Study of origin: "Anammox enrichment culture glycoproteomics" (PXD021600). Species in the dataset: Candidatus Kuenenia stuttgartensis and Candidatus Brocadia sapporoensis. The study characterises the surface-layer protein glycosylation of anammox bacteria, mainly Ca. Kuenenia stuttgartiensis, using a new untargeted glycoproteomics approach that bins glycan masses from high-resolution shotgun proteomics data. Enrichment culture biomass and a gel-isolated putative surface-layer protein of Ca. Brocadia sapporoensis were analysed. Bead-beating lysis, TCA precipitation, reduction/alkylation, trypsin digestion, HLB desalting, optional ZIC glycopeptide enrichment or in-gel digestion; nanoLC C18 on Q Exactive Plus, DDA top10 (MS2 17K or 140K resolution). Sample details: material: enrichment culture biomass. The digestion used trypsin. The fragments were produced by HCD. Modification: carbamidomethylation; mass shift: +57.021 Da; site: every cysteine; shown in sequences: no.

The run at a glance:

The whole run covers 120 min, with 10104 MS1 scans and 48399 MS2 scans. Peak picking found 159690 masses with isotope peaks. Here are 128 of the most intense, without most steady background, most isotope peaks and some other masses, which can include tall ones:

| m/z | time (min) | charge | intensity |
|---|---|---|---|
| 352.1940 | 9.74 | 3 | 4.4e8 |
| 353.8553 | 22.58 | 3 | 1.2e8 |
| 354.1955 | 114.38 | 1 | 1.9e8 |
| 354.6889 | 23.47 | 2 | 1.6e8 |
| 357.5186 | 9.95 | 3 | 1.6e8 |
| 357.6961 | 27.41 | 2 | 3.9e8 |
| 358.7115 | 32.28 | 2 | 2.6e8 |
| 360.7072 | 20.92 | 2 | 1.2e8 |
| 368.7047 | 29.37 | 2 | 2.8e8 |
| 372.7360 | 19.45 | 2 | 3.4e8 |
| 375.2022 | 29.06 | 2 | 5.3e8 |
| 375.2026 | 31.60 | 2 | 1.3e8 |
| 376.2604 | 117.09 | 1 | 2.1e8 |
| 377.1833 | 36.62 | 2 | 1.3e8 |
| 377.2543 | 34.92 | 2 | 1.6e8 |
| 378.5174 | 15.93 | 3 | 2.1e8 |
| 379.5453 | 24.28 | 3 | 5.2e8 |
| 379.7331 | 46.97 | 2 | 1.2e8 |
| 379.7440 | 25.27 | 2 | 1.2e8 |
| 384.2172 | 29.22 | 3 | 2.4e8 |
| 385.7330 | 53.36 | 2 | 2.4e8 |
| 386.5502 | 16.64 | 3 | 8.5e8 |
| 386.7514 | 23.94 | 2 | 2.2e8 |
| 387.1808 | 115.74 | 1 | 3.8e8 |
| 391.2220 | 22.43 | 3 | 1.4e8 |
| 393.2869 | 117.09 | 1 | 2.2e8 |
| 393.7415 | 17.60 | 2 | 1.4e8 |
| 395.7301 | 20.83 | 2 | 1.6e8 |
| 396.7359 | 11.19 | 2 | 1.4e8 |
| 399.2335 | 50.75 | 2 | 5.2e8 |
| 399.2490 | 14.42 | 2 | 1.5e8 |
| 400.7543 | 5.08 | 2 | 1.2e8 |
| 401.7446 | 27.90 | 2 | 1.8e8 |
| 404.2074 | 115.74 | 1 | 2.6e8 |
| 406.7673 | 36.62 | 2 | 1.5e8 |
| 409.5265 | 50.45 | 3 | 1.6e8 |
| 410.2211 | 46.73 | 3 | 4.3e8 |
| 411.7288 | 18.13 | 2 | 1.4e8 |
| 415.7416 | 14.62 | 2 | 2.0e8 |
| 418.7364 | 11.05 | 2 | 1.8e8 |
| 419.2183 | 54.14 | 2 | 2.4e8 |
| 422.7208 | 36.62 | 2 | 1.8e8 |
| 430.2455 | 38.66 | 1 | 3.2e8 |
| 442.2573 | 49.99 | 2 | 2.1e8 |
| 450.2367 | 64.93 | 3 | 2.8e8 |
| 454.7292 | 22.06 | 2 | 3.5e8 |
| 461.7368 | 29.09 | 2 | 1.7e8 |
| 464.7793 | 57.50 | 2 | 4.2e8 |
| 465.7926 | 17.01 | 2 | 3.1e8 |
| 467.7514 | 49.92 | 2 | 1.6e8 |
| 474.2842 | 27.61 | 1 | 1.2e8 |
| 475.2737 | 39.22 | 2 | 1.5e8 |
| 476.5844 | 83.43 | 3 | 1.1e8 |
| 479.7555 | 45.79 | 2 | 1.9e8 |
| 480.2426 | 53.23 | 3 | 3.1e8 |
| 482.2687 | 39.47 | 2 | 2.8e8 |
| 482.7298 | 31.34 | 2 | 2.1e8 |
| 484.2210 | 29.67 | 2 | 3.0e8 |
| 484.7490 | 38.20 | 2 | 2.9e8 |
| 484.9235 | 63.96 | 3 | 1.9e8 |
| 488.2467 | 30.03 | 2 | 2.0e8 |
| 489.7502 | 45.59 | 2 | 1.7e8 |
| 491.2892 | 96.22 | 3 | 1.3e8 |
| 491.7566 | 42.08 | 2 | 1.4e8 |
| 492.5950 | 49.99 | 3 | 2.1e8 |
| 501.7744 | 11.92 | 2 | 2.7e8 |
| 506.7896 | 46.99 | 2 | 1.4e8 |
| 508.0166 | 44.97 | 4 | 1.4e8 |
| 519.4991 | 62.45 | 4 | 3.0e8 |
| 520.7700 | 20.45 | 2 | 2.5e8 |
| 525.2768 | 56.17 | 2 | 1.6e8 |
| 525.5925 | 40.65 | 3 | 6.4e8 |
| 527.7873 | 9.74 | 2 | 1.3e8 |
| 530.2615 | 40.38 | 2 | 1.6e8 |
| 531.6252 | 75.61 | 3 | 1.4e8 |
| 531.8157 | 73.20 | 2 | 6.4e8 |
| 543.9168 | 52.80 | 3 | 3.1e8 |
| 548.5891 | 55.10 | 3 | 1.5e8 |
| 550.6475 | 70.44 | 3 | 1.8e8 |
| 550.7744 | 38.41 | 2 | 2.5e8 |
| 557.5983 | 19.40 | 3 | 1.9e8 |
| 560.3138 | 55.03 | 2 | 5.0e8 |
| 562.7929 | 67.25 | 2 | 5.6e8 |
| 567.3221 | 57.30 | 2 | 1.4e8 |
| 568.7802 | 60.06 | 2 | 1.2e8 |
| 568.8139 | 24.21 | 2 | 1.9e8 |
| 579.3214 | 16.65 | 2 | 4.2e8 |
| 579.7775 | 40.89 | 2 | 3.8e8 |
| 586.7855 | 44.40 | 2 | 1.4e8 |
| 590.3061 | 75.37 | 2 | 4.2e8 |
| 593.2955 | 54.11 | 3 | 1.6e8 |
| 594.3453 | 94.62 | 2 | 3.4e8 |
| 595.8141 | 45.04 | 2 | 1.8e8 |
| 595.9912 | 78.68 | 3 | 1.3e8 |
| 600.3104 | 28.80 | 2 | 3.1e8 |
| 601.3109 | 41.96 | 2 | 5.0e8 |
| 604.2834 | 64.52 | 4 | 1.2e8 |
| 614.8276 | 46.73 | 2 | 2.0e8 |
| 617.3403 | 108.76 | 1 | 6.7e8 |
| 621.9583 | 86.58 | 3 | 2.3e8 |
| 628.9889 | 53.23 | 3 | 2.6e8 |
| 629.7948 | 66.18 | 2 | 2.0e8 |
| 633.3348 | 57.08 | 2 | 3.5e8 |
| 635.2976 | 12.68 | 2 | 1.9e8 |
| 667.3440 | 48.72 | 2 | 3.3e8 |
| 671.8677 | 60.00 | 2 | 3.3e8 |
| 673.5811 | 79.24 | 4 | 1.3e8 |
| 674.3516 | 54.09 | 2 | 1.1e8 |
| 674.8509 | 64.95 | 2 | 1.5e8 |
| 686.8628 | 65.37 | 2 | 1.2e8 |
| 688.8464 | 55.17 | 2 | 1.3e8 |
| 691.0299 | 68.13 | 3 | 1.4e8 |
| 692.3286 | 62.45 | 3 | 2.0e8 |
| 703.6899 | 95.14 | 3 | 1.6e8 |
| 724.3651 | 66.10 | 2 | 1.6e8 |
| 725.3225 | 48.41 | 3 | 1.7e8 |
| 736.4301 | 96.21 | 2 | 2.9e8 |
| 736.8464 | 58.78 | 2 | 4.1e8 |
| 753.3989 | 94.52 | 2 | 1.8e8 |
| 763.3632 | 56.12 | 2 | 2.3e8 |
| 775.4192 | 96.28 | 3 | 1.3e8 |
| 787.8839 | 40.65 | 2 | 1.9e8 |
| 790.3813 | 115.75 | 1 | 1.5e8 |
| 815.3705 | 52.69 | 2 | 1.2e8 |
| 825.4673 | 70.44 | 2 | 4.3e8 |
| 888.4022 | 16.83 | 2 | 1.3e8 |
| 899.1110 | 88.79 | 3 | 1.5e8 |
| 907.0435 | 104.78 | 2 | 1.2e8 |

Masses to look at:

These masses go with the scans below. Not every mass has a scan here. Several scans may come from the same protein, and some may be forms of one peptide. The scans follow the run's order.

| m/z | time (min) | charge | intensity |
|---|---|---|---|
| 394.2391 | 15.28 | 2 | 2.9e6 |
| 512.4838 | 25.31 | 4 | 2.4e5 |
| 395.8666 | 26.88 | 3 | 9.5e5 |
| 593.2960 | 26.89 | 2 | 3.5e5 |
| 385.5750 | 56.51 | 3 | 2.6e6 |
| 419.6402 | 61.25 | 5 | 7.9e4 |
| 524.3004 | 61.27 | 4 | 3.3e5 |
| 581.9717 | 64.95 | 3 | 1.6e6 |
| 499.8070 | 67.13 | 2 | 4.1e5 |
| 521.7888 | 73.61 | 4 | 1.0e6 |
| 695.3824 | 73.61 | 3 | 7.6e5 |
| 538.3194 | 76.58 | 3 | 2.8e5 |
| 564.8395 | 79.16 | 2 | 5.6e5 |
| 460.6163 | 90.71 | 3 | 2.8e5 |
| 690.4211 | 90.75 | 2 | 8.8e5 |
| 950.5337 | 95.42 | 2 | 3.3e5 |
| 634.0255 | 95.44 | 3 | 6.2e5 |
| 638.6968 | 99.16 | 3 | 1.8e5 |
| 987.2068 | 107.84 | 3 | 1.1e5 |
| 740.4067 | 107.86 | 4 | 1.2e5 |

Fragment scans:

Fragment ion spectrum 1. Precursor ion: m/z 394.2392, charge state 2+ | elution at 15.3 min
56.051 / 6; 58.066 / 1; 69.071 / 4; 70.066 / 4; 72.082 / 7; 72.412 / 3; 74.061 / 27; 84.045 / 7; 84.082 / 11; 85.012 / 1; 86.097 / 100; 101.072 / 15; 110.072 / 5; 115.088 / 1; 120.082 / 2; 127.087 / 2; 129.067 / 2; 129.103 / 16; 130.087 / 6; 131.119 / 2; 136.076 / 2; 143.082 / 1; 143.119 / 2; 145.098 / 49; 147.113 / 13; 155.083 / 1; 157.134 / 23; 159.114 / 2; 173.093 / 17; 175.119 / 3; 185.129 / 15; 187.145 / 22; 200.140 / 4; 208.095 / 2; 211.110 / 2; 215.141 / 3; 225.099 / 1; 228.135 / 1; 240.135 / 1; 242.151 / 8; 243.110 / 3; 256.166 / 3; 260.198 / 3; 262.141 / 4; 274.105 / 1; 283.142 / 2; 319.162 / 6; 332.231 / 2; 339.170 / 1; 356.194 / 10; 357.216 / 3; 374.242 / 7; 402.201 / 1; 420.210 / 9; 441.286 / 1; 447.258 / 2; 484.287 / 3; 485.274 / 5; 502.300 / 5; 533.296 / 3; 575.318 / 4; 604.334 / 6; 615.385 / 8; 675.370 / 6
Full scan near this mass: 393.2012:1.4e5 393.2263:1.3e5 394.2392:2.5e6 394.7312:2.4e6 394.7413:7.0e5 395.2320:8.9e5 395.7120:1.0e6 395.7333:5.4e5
Interpreted peaks: imm L/I = 86.097, a2 = 145.098, a1 = 74.061, b2 = 173.093, y1-H2O = 129.103, imm Q = 101.072, y1 = 147.113, imm K-NH3 = 84.082, internal-LQN = 356.194, y5 = 615.385, internal-LQ = 242.151, imm Q-NH3 = 84.045, y3 = 374.242, y1-NH3 = 130.087, y4-NH3 = 485.274, y4 = 502.300, internal-NI-CO = 200.140, internal-QN = 243.110, y2 = 260.198, y4-H2O = 484.287, y3-NH3 = 357.216, b2-H2O = 155.083, internal-NI = 228.135
Candidate sequences:
* TALQNIK	confident, 99%
Source protein: Multifunctional fusion protein (secF, A0A6G7GKN5, Kuenenia stuttgartiensis)
Probable co-eluting peptide: IAALTGDK (2+), giving b2 = 185.129, b3 = 256.166, y2 = 262.141, y3 = 319.162, y4 = 420.210, y5 = 533.296, y6 = 604.334, y7 = 675.370

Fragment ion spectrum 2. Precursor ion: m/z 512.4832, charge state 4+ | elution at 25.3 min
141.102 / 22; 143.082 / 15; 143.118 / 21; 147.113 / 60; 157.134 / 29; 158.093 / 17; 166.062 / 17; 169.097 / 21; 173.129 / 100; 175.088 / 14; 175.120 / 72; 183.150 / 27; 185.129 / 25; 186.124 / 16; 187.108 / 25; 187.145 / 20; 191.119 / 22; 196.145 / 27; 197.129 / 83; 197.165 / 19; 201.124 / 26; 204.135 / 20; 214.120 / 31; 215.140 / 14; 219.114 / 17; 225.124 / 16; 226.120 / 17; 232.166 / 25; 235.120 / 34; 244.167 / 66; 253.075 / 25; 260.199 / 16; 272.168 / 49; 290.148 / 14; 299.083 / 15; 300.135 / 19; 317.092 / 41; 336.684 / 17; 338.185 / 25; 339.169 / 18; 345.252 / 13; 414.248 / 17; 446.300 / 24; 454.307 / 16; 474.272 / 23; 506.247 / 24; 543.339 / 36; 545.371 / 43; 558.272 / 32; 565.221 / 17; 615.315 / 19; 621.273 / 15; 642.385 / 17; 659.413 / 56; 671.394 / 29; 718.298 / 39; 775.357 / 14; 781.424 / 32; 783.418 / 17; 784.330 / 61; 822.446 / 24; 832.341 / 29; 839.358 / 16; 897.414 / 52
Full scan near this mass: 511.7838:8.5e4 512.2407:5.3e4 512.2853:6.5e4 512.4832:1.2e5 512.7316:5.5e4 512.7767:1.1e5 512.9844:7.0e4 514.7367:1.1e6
Interpreted peaks: y1 = 175.120, y5 = 718.298, y4 = 558.272, y6 = 832.341, y2 = 338.185, b3-NH3 = 339.169, y8++ = 565.221, y1-NH3 = 158.093, b2-NH3 = 225.124
Candidate sequences:
* QINQPHTVCHNCGYYR	fairly confident, 90%
Source protein: Large ribosomal subunit protein bL32 (l32, Q1PYH1, Kuenenia stuttgartiensis)

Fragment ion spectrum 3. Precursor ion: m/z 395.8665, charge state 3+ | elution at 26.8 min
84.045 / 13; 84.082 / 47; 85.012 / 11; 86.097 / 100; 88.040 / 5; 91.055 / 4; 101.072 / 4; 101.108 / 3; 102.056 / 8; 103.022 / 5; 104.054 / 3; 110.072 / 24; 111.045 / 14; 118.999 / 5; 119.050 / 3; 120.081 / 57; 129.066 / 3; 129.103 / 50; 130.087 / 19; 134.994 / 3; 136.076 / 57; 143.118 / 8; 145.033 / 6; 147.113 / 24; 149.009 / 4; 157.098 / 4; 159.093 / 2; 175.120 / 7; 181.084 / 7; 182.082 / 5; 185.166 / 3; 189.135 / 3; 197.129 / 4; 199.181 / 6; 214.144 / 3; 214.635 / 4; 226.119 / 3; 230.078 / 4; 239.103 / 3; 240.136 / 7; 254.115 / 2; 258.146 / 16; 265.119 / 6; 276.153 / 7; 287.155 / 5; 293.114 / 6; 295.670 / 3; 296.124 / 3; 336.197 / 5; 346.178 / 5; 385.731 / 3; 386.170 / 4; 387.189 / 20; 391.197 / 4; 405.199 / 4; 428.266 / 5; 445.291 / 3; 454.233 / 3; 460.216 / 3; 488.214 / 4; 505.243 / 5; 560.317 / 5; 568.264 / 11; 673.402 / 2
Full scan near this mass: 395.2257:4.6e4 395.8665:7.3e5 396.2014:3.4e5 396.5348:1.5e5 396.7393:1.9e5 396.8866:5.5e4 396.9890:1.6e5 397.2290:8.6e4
Interpreted peaks: imm L/I = 86.097, imm F = 120.081, imm Y = 136.076, y1-H2O = 129.103, imm K-NH3 = 84.082, y1 = 147.113, y3-H2O = 387.189, y1-NH3 = 130.087, y2-H2O = 258.146, imm E-H2O = 84.045, y4 = 568.264, imm E = 102.056, y2 = 276.153, internal-YE-CO = 265.119, internal-YE = 293.114, imm D = 88.040, b4 = 505.243, b3 = 391.197, y3 = 405.199, internal-DN = 230.078, b4-NH3 = 488.214, imm K = 101.108
Candidate sequences:
* FKDNLYEEK	confident, 99%
Source protein: Multifunctional fusion protein (secF, A0A6G7GKN5, Kuenenia stuttgartiensis)

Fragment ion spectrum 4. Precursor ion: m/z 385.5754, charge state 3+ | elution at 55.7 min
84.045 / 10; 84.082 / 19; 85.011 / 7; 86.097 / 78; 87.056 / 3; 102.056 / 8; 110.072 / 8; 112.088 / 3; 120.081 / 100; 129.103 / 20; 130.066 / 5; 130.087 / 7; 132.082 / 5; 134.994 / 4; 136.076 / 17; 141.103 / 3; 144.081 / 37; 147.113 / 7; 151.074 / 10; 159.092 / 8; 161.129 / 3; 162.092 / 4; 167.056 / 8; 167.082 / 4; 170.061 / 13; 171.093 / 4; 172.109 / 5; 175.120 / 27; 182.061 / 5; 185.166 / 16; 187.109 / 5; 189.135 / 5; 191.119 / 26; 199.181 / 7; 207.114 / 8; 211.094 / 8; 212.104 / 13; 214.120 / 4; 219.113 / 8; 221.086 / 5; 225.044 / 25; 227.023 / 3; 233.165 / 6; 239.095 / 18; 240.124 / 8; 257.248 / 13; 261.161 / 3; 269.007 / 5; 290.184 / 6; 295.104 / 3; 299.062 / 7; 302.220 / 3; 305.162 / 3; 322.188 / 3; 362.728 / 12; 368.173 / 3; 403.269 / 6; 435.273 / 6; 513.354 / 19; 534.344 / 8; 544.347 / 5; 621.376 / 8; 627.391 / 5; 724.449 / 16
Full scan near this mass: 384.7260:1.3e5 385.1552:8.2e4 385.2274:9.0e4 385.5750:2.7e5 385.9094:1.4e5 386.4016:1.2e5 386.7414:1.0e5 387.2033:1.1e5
Interpreted peaks: imm F = 120.081, imm L/I = 86.097, y1 = 175.120, a2 = 191.119, imm K-NH3 = 84.082, y4 = 513.354, y6 = 724.449, y6++ = 362.728, b2 = 219.113, y5 = 627.391, imm N = 87.056, imm R-NH3 = 112.088
Candidate sequences:
* AFIVPNPLKR	fairly confident, 95%
Source protein: Multifunctional fusion protein (secF, A0A6G7GKN5, Kuenenia stuttgartiensis)

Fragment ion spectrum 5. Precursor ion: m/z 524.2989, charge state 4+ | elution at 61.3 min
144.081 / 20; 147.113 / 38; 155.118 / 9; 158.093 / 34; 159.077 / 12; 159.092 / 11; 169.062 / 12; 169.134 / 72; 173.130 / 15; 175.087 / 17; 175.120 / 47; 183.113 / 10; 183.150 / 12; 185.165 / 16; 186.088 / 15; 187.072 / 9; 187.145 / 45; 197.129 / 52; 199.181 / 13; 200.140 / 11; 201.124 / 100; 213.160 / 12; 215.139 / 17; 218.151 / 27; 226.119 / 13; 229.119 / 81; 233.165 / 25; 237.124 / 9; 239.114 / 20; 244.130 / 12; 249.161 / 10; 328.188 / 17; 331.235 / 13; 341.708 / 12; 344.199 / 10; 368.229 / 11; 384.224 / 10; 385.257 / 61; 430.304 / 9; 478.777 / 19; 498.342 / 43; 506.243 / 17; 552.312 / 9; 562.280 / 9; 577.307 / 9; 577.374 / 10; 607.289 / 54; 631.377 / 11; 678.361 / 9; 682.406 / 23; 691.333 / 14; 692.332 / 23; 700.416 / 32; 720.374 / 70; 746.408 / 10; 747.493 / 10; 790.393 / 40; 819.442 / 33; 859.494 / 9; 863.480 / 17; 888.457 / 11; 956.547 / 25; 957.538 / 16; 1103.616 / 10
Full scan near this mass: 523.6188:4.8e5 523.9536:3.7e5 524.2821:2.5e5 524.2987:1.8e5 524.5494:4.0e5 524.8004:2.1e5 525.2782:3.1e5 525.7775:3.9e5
Interpreted peaks: y1 = 147.113, y8 = 956.547, b2 = 239.114, y8++ = 478.777, y5 = 631.377, y6 = 746.408, y9 = 1103.616, y9++ = 552.312, b6-H2O = 678.361, y7 = 859.494, b5-H2O = 577.307
Candidate sequences:
* THDKLTVPVFPLDKNLEK	fairly confident, 90%
Source protein: Large ribosomal subunit protein bL32 (l32, Q1PYH1, Kuenenia stuttgartiensis)

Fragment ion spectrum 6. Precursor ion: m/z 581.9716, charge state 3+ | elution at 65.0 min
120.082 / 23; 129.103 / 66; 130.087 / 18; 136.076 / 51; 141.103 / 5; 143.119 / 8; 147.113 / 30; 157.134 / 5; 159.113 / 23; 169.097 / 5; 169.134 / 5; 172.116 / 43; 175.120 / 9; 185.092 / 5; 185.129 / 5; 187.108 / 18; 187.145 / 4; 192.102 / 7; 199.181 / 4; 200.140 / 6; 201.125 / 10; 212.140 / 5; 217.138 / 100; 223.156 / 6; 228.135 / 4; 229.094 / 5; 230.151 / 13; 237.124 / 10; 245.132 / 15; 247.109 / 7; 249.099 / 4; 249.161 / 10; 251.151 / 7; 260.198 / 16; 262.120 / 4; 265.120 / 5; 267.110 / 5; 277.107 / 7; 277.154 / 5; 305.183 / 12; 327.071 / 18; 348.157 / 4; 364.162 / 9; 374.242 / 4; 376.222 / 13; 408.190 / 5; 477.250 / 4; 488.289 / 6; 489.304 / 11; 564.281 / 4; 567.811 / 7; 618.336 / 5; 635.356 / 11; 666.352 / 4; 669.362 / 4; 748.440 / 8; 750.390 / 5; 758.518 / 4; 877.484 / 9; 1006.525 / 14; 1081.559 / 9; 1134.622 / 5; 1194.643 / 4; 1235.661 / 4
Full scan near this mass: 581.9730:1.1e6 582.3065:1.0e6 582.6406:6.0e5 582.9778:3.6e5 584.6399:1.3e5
Interpreted peaks: a2 = 217.138, y1-H2O = 129.103, imm Y = 136.076, y1 = 147.113, imm F = 120.082, y1-NH3 = 130.087, y2 = 260.198, b2 = 245.132, y8 = 1006.525, internal-TK = 230.151, y5 = 635.356, internal-YT-CO = 237.124, internal-LY-CO = 249.161, y7 = 877.484, y6 = 748.440, y9++ = 567.811, internal-YT-H2O = 247.109, y4 = 488.289, internal-NI-CO = 200.140, internal-TK-H2O = 212.140, y10++ = 618.336, internal-YT = 265.120, internal-LY = 277.154, y12++ = 750.390, internal-NN = 229.094, b3 = 408.190, y9 = 1134.622, internal-NI = 228.135, y3 = 374.242, y10 = 1235.661, internal-FN = 262.120
Candidate sequences:
* MLYTTKEELFNNIK	confident, 99%
Source protein: Putative fructose-biphosphate aldolase (fba, Q1PYR9, Kuenenia stuttgartiensis)

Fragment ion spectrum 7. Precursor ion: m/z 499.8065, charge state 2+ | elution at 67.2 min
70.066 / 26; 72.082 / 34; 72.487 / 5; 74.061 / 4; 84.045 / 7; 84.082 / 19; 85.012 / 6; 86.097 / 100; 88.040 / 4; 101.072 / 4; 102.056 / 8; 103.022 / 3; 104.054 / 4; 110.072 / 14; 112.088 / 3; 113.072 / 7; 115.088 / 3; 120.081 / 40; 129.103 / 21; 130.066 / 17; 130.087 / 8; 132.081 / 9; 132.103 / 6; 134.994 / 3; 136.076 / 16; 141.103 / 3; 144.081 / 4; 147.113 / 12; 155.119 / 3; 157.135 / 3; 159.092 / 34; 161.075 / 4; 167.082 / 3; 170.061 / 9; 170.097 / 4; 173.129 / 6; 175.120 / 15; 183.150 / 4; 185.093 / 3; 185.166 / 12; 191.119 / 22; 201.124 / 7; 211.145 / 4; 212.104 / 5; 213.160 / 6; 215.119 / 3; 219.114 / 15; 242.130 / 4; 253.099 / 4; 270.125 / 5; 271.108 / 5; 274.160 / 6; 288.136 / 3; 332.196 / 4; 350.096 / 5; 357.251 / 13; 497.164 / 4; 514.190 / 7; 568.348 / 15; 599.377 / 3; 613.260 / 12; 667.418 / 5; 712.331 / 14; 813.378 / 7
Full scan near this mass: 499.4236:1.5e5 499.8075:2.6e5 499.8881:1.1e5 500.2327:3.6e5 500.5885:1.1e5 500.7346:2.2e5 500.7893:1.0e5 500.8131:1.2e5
Against scan 4, the neutral mass is about 156.11 Da lighter. Recurring here: that scan's b2. Moved by the same mass: scan 4's y4 to 357.251 (y3 here), y6 to 568.348 (y5 here).
Interpreted peaks: imm L/I = 86.097, imm F = 120.081, imm V = 72.082, imm P = 70.066, a2 = 191.119, y1-H2O = 129.103, imm K-NH3 = 84.082, b2 = 219.114, y5 = 568.348, y3 = 357.251, y1 = 147.113, internal-IV-CO = 185.166, y1-NH3 = 130.087, internal-IV = 213.160, internal-PN = 212.104, y6 = 667.418, b3 = 332.196, internal-PL = 211.145, internal-PL-CO = 183.150
Candidate sequences:
* AFIVPNPLK	confident, 99%
Source protein: Multifunctional fusion protein (secF, A0A6G7GKN5, Kuenenia stuttgartiensis)

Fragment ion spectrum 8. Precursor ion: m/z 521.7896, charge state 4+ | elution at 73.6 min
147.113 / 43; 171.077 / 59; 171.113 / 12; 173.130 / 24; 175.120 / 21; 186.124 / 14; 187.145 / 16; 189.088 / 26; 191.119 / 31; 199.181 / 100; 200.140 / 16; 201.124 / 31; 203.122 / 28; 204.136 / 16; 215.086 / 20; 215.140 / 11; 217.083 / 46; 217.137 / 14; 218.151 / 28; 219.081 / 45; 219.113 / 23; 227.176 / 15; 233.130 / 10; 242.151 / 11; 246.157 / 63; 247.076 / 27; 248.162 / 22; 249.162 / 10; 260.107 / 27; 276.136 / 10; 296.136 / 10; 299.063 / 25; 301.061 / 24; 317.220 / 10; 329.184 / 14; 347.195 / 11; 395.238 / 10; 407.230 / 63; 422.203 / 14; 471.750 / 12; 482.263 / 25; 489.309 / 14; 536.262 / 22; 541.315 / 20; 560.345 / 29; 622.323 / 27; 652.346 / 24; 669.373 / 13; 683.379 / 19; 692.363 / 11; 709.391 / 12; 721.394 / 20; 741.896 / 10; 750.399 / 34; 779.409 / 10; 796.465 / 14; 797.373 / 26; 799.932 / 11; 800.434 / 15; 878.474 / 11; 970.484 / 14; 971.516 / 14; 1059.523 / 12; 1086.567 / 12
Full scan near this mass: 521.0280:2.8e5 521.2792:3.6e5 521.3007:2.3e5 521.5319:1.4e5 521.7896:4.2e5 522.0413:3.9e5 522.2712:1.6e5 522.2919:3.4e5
Interpreted peaks: a2 = 199.181, y1 = 147.113, y13++ = 750.399, y2-NH3 = 201.124, y2 = 218.151, y5 = 622.323, internal-GAM = 260.107, y6 = 721.394, y2-H2O = 200.140, b2 = 227.176, y14++ isotope = 800.434, y3-H2O = 329.184, y9 = 1086.567, y3 = 347.195, y14++ = 799.932, internal-IGA = 242.151, y13-NH3++ = 741.896
Candidate sequences:
* LIGAMVN(deam)GLKDHLVFQEAK	fairly confident, 95%
Source protein: Multifunctional fusion protein (secF, A0A6G7GKN5, Kuenenia stuttgartiensis)

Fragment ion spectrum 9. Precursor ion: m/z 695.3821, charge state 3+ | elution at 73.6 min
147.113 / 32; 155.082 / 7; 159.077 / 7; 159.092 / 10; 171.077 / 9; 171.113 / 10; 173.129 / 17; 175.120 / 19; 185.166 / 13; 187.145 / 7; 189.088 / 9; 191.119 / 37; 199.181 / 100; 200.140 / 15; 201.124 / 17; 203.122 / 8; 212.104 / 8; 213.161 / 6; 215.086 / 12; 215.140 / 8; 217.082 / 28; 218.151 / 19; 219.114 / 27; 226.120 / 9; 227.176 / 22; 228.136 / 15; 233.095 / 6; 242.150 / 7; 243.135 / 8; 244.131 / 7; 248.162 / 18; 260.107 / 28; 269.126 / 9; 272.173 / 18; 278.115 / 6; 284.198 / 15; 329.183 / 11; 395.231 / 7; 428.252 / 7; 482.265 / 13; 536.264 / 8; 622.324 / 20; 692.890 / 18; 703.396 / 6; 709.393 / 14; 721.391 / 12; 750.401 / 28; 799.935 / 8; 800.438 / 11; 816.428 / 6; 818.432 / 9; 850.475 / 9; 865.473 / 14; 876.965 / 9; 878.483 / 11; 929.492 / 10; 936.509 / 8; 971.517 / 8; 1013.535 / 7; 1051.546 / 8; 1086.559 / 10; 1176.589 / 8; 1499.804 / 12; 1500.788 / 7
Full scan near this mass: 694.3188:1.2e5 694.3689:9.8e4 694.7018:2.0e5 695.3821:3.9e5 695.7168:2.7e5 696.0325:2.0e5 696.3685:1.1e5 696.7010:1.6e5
Same neutral mass as scan 8, in a different charge state and at about the same time. Recurring here: scan 8's b2, y1, y2, y5, y6, y9, y13++ and y14++.
Interpreted peaks: a2 = 199.181, y1 = 147.113, internal-GAM = 260.107, y13++ = 750.401, b2 = 227.176, y5 = 622.324, y2 = 218.151, y12++ = 692.890, y2-NH3 = 201.124, y2-H2O = 200.140, b3 = 284.198, y13 = 1499.804, y6 = 721.391, y14++ isotope = 800.438, y3-H2O = 329.183, y9 = 1086.559, y17++ = 929.492, y14++ = 799.935, internal-IGA = 242.150
Candidate sequences:
* LIGAMVN(deam)GLKDHLVFQEAK	confident, 98%
Source protein: Multifunctional fusion protein (secF, A0A6G7GKN5, Kuenenia stuttgartiensis)

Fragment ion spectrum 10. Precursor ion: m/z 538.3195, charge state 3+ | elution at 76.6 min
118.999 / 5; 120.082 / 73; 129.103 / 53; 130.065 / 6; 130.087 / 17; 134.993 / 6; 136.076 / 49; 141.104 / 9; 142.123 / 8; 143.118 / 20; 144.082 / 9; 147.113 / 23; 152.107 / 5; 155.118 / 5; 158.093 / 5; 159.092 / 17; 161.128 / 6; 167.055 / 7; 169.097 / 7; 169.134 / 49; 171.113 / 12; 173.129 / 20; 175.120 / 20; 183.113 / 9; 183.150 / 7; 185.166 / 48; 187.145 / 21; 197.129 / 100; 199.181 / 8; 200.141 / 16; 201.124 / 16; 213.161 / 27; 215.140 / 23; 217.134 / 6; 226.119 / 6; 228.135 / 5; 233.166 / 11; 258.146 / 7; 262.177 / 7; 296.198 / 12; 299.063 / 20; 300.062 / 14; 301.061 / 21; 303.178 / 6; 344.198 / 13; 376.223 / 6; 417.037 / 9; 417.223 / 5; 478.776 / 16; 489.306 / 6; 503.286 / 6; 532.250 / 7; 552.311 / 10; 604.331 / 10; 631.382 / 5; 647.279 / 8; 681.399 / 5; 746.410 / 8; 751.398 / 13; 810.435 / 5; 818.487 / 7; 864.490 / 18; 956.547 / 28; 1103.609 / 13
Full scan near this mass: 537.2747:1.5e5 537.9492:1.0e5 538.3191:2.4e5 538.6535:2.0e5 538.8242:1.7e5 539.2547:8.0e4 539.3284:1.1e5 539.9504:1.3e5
Against scan 5, this peptide measures about 481.23 Da lighter. The peaks in common include that scan's y1, y5, y6, y8, y8++, y9 and y9++.
Interpreted peaks: b2-H2O = 197.129, imm F = 120.082, y1-H2O = 129.103, y8 = 956.547, b2 = 215.140, y1 = 147.113, a2 = 187.145, y1-NH3 = 130.087, y8++ = 478.776, internal-PVF = 344.198, y9 = 1103.609, b3-H2O = 296.198, y9++ = 552.311, y6 = 746.410, y2-H2O = 258.146, y4 = 503.286, y5 = 631.382, internal-PLDKNL = 681.399
Candidate sequences:
* LTVPVFPLDKNLEK	confident, 99%
Source protein: Large ribosomal subunit protein bL32 (l32, Q1PYH1, Kuenenia stuttgartiensis)

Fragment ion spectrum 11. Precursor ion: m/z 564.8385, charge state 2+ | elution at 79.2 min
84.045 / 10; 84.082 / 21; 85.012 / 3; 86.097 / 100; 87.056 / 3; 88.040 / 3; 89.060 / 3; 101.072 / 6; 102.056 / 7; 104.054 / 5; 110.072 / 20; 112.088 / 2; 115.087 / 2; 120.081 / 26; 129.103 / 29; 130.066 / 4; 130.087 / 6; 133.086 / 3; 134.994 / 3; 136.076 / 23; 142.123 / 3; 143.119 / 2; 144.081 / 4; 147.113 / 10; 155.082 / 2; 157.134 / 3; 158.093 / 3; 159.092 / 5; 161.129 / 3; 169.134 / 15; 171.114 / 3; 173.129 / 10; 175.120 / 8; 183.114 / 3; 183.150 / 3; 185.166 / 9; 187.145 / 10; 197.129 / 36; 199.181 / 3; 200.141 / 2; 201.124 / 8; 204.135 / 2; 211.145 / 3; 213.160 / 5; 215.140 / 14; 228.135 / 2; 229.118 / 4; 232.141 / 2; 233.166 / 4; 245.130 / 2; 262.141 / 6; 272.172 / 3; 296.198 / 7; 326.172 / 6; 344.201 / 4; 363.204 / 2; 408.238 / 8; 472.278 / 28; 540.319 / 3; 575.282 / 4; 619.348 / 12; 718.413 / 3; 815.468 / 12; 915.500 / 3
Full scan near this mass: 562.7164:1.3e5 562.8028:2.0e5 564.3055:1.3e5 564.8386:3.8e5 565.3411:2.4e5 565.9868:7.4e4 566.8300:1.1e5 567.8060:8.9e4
Relative to scan 10, this peptide measures about 484.27 Da lighter. Shared peaks include that scan's b2 and y1. Moved by the same mass: scan 10's y6 to 262.141 (y2 here), y8 to 472.278 (y4 here), y9 to 619.348 (y5 here).
Interpreted peaks: imm L/I = 86.097, b2-H2O = 197.129, y1-H2O = 129.103, y4 = 472.278, imm F = 120.081, imm K-NH3 = 84.082, b2 = 215.140, y5 = 619.348, y7 = 815.468, internal-TV-CO = 173.129, y1 = 147.113, a2 = 187.145, y7++ = 408.238, internal-TV = 201.124, b3-H2O = 296.198, y1-NH3 = 130.087, y2 = 262.141, internal-PLD = 326.172, internal-PVF = 344.201, internal-LD = 229.118, internal-PL = 211.145, internal-PL-CO = 183.150, y6 = 718.413, imm D = 88.040, internal-TV-H2O = 183.114, internal-FP = 245.130
Candidate sequences:
* LTVPVFPLDK	confident, 99%
Source protein: Large ribosomal subunit protein bL32 (l32, Q1PYH1, Kuenenia stuttgartiensis)

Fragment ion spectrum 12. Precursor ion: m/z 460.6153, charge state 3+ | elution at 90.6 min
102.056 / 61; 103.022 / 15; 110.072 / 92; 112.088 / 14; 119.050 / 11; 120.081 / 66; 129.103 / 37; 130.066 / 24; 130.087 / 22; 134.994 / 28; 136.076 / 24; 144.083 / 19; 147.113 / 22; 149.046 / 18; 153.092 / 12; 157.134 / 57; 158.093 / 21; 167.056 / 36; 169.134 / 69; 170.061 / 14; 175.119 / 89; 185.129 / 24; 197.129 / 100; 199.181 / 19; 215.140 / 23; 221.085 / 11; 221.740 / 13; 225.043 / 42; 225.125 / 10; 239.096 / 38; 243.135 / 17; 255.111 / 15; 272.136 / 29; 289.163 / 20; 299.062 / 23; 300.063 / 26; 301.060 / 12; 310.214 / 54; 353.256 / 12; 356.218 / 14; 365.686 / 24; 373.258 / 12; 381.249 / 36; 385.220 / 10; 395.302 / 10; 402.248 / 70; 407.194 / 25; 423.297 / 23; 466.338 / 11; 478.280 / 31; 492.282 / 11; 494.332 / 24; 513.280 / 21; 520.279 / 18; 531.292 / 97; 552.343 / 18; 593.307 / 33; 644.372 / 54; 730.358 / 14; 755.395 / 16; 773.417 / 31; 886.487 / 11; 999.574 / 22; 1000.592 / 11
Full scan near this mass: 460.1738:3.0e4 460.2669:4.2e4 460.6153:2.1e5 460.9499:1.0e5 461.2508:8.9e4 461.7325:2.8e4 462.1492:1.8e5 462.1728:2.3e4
Interpreted peaks: y4 = 531.292, y1 = 175.119, y3 = 402.248, imm E = 102.056, a2 = 157.134, y5 = 644.372, internal-PVL = 310.214, b4 = 381.249, y6 = 773.417, y2-NH3 = 272.136, b2 = 185.129, b5 = 494.332, internal-PVLL = 423.297, y8 = 999.574, y1-NH3 = 158.093, y4-H2O = 513.280, y2 = 289.163, internal-PVLLE = 552.343, y6-H2O = 755.395, internal-LLE = 356.218, imm R-NH3 = 112.088, a4 = 353.256, a5 = 466.338, y7 = 886.487, y3-NH3 = 385.220
Candidate sequences:
* IAPVLLEIELNR	confident, 99%
Source protein: Multifunctional fusion protein (secF, A0A6G7GKN5, Kuenenia stuttgartiensis)

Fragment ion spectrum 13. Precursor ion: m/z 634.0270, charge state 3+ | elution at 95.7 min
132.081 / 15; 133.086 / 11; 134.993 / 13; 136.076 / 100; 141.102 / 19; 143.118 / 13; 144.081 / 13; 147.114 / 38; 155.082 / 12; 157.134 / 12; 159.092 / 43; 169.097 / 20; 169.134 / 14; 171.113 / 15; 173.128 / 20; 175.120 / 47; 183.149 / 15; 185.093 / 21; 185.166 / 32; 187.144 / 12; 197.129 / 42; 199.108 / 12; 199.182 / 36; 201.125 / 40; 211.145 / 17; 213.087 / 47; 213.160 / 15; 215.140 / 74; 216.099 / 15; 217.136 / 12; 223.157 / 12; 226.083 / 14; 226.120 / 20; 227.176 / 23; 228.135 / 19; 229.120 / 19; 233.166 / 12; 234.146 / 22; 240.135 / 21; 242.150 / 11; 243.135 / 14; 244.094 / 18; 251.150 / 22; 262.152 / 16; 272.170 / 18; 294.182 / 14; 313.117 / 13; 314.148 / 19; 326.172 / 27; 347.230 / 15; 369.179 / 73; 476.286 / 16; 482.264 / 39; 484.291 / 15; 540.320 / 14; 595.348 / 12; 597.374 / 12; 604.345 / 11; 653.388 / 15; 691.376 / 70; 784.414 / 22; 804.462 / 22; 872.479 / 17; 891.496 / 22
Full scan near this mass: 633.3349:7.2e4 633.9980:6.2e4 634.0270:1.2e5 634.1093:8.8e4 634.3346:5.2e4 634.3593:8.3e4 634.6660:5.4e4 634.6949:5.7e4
Interpreted peaks: y6 = 691.376, y1 = 175.120, a2 = 199.182, b2 = 227.176, y8 = 891.496, y7 = 804.462, y4 = 476.286, y2 = 262.152, b5 = 540.320, y5 = 604.345
Candidate sequences:
* ILNAQLINESISQTLSR	confident, 99%
Source protein: Multifunctional fusion protein (secF, A0A6G7GKN5, Kuenenia stuttgartiensis)

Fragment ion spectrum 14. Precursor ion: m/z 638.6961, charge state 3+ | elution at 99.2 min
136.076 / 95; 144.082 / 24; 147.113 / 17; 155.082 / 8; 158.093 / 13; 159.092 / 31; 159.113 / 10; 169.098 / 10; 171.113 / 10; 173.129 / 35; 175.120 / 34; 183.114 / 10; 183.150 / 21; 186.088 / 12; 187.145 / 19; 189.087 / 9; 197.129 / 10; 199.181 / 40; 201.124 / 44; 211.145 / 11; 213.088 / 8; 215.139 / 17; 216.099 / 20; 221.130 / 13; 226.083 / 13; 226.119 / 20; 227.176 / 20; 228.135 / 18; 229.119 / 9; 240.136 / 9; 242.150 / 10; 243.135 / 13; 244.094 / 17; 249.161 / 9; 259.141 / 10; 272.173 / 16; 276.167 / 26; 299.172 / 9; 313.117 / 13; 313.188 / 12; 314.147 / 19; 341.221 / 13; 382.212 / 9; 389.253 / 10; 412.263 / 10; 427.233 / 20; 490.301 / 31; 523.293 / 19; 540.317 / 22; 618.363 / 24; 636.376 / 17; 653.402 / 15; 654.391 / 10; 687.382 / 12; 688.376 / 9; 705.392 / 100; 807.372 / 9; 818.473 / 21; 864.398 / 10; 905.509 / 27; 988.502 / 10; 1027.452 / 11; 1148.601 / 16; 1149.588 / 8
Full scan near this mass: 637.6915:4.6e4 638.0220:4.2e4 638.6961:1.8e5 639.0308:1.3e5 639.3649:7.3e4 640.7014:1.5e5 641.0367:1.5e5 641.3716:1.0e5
Against scan 13, the neutral mass is about 14.01 Da heavier. Recurring here: that scan's b2 and b5. Shifted by that mass: scan 13's y2 to 276.167, y4 to 490.301, y5 to 618.363, y6 to 705.392, y7 to 818.473.
Interpreted peaks: y6 = 705.392, a2 = 199.181, y4 = 490.301, y8 = 905.509, y2 = 276.167, y5 = 618.363, b5 = 540.317, y7 = 818.473, internal-LNAQ = 427.233, b2 = 227.176, internal-NAQ = 314.147, b5-NH3 = 523.293, b6-NH3 = 636.376, y10 = 1148.601, b6 = 653.402, b3 = 341.221, y6-H2O = 687.382, internal-AQL = 313.188, y2-NH3 = 259.141, y3 = 389.253, b4 = 412.263, internal-LNA = 299.172
Candidate sequences:
* ILNAQLINESISQTLSR(me)	tentative, 50%
* none of these	tentative, 50%
Source protein: Multifunctional fusion protein (secF, A0A6G7GKN5, Kuenenia stuttgartiensis), if the peptide is right

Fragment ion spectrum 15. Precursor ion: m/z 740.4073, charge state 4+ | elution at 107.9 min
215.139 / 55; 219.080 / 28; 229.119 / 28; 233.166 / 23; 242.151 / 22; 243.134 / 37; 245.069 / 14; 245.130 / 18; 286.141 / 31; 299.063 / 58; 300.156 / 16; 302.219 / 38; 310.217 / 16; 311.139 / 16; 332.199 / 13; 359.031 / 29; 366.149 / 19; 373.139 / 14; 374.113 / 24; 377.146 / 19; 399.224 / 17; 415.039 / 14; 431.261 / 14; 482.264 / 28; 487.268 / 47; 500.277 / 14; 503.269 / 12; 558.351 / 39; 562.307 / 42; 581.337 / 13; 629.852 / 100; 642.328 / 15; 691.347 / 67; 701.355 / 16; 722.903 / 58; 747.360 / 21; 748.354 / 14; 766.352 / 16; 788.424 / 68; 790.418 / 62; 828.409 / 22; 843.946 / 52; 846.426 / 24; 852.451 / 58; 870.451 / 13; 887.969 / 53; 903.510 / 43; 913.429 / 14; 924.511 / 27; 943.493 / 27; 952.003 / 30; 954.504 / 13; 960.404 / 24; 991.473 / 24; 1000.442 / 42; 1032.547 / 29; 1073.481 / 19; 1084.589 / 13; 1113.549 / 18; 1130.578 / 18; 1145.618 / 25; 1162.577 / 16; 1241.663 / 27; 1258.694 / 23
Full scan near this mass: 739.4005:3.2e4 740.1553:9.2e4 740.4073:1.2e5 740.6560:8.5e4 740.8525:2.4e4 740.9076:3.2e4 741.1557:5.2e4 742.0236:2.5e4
Interpreted peaks: y10++ = 629.852, y13++ = 788.424, y14++ = 852.451, y12++ = 722.903, b2 = 215.139, y15++ = 887.969, y14-NH3++ = 843.946, y4 = 558.351, internal-GEV = 286.141, y16++ = 952.003, y12+++ = 482.264, b9-H2O = 924.511, y10-NH3 = 1241.663, y16-NH3++ = 943.493, y10 = 1258.694, internal-LGEV = 399.224, b3-H2O = 310.217, internal-PFIEVD = 701.355, internal-LGE = 300.156
Candidate sequences:
* ITLGEVVETLQAQMSVPFIEVDLNRR via the M+1 peak	fairly confident, 90%
Source protein: Multifunctional fusion protein (secF, A0A6G7GKN5, Kuenenia stuttgartiensis)

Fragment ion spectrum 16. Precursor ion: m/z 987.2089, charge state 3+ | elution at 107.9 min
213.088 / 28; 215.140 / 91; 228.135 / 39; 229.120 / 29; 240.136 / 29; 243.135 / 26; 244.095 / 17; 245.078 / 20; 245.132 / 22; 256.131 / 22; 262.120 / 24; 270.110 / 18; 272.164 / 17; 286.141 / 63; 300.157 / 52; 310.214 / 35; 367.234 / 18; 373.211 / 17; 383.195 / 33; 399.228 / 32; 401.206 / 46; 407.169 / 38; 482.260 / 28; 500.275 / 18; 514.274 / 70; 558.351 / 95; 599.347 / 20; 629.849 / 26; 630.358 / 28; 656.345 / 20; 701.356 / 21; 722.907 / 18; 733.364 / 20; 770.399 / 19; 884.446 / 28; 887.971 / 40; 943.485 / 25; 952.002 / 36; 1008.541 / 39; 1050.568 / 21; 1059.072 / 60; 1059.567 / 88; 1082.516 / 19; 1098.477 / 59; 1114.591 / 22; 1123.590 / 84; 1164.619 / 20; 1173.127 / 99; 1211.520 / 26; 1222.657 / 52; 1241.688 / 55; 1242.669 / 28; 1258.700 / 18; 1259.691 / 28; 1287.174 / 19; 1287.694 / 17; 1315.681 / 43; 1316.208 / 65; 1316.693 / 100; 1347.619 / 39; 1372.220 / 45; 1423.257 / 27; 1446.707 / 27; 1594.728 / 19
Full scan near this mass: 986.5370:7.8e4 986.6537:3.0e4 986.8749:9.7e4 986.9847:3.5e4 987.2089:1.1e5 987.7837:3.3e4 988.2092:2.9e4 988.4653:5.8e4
Interpreted peaks: y20++ = 1173.127, y4 = 558.351, b2 = 215.140, y18++ isotope = 1059.567, y19++ = 1123.590, internal-GEV = 286.141, y18++ = 1059.072, y10-NH3 = 1241.688, internal-LGE = 300.157, y21++ = 1222.657, internal-TLGE = 401.206, y24++ = 1372.220, y23++ = 1315.681, y15++ = 887.971, y17++ = 1008.541, internal-LN = 228.135, y16++ = 952.002, b3-H2O = 310.214, internal-LGEV = 399.228, internal-EV = 229.120, y7-NH3 = 884.446, y10++ = 629.849, internal-IE = 243.135, y16-NH3++ = 943.485, y19-H2O++ = 1114.591, internal-PFIEVD = 701.356, y18-NH3++ = 1050.568, y5-NH3 = 656.345, y20-NH3++ = 1164.619, y22++ = 1287.174, y12++ = 722.907, b4-H2O = 367.234, y10 = 1258.700, internal-TLG = 272.164
Candidate sequences:
* ITLGEVVETLQAQMSVPFIEVDLNRR via the M+2 peak	confident, 99%
Source protein: Multifunctional fusion protein (secF, A0A6G7GKN5, Kuenenia stuttgartiensis)

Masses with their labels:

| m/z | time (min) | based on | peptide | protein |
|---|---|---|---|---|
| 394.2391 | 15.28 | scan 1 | TALQNIK | secF |
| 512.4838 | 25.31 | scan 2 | QINQPHTVCHNCGYYR | l32 |
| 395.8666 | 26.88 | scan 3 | FKDNLYEEK | secF |
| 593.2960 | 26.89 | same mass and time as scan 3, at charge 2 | FKDNLYEEK | secF |
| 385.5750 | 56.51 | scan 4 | AFIVPNPLKR | secF |
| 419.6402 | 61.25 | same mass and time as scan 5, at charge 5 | THDKLTVPVFPLDKNLEK | l32 |
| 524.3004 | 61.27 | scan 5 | THDKLTVPVFPLDKNLEK | l32 |
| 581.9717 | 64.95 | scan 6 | MLYTTKEELFNNIK | fba |
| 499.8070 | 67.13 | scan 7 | AFIVPNPLK | secF |
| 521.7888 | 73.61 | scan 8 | LIGAMVN(deam)GLKDHLVFQEAK | secF |
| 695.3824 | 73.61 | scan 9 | LIGAMVN(deam)GLKDHLVFQEAK | secF |
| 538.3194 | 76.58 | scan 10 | LTVPVFPLDKNLEK | l32 |
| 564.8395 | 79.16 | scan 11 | LTVPVFPLDK | l32 |
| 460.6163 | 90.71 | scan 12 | IAPVLLEIELNR | secF |
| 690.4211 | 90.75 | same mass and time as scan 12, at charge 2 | IAPVLLEIELNR | secF |
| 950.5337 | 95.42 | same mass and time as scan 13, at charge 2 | ILNAQLINESISQTLSR | secF |
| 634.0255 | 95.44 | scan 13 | ILNAQLINESISQTLSR | secF |
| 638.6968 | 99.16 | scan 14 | ILNAQLINESISQTLSR(me) (uncertain) | secF, if the peptide is right |
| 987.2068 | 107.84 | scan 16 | ITLGEVVETLQAQMSVPFIEVDLNRR via the M+2 peak | secF |
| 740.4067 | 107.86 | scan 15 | ITLGEVVETLQAQMSVPFIEVDLNRR via the M+1 peak | secF |

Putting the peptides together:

- Scans 1, 3, 4, 7, 8, 9, 12, 13, 15 and 16: 8 peptides of Multifunctional fusion protein (secF, A0A6G7GKN5, Kuenenia stuttgartiensis). These scans cover residues 693-749, 779-785, 870-878, 950-959 and 1066-1082 of its 1158 residues. Scan 14 may belong here too.
- Scans 2, 5, 10 and 11: 4 peptides of Large ribosomal subunit protein bL32 (l32, Q1PYH1, Kuenenia stuttgartiensis). These scans cover residues 18-35 and 51-66 of its 75 residues.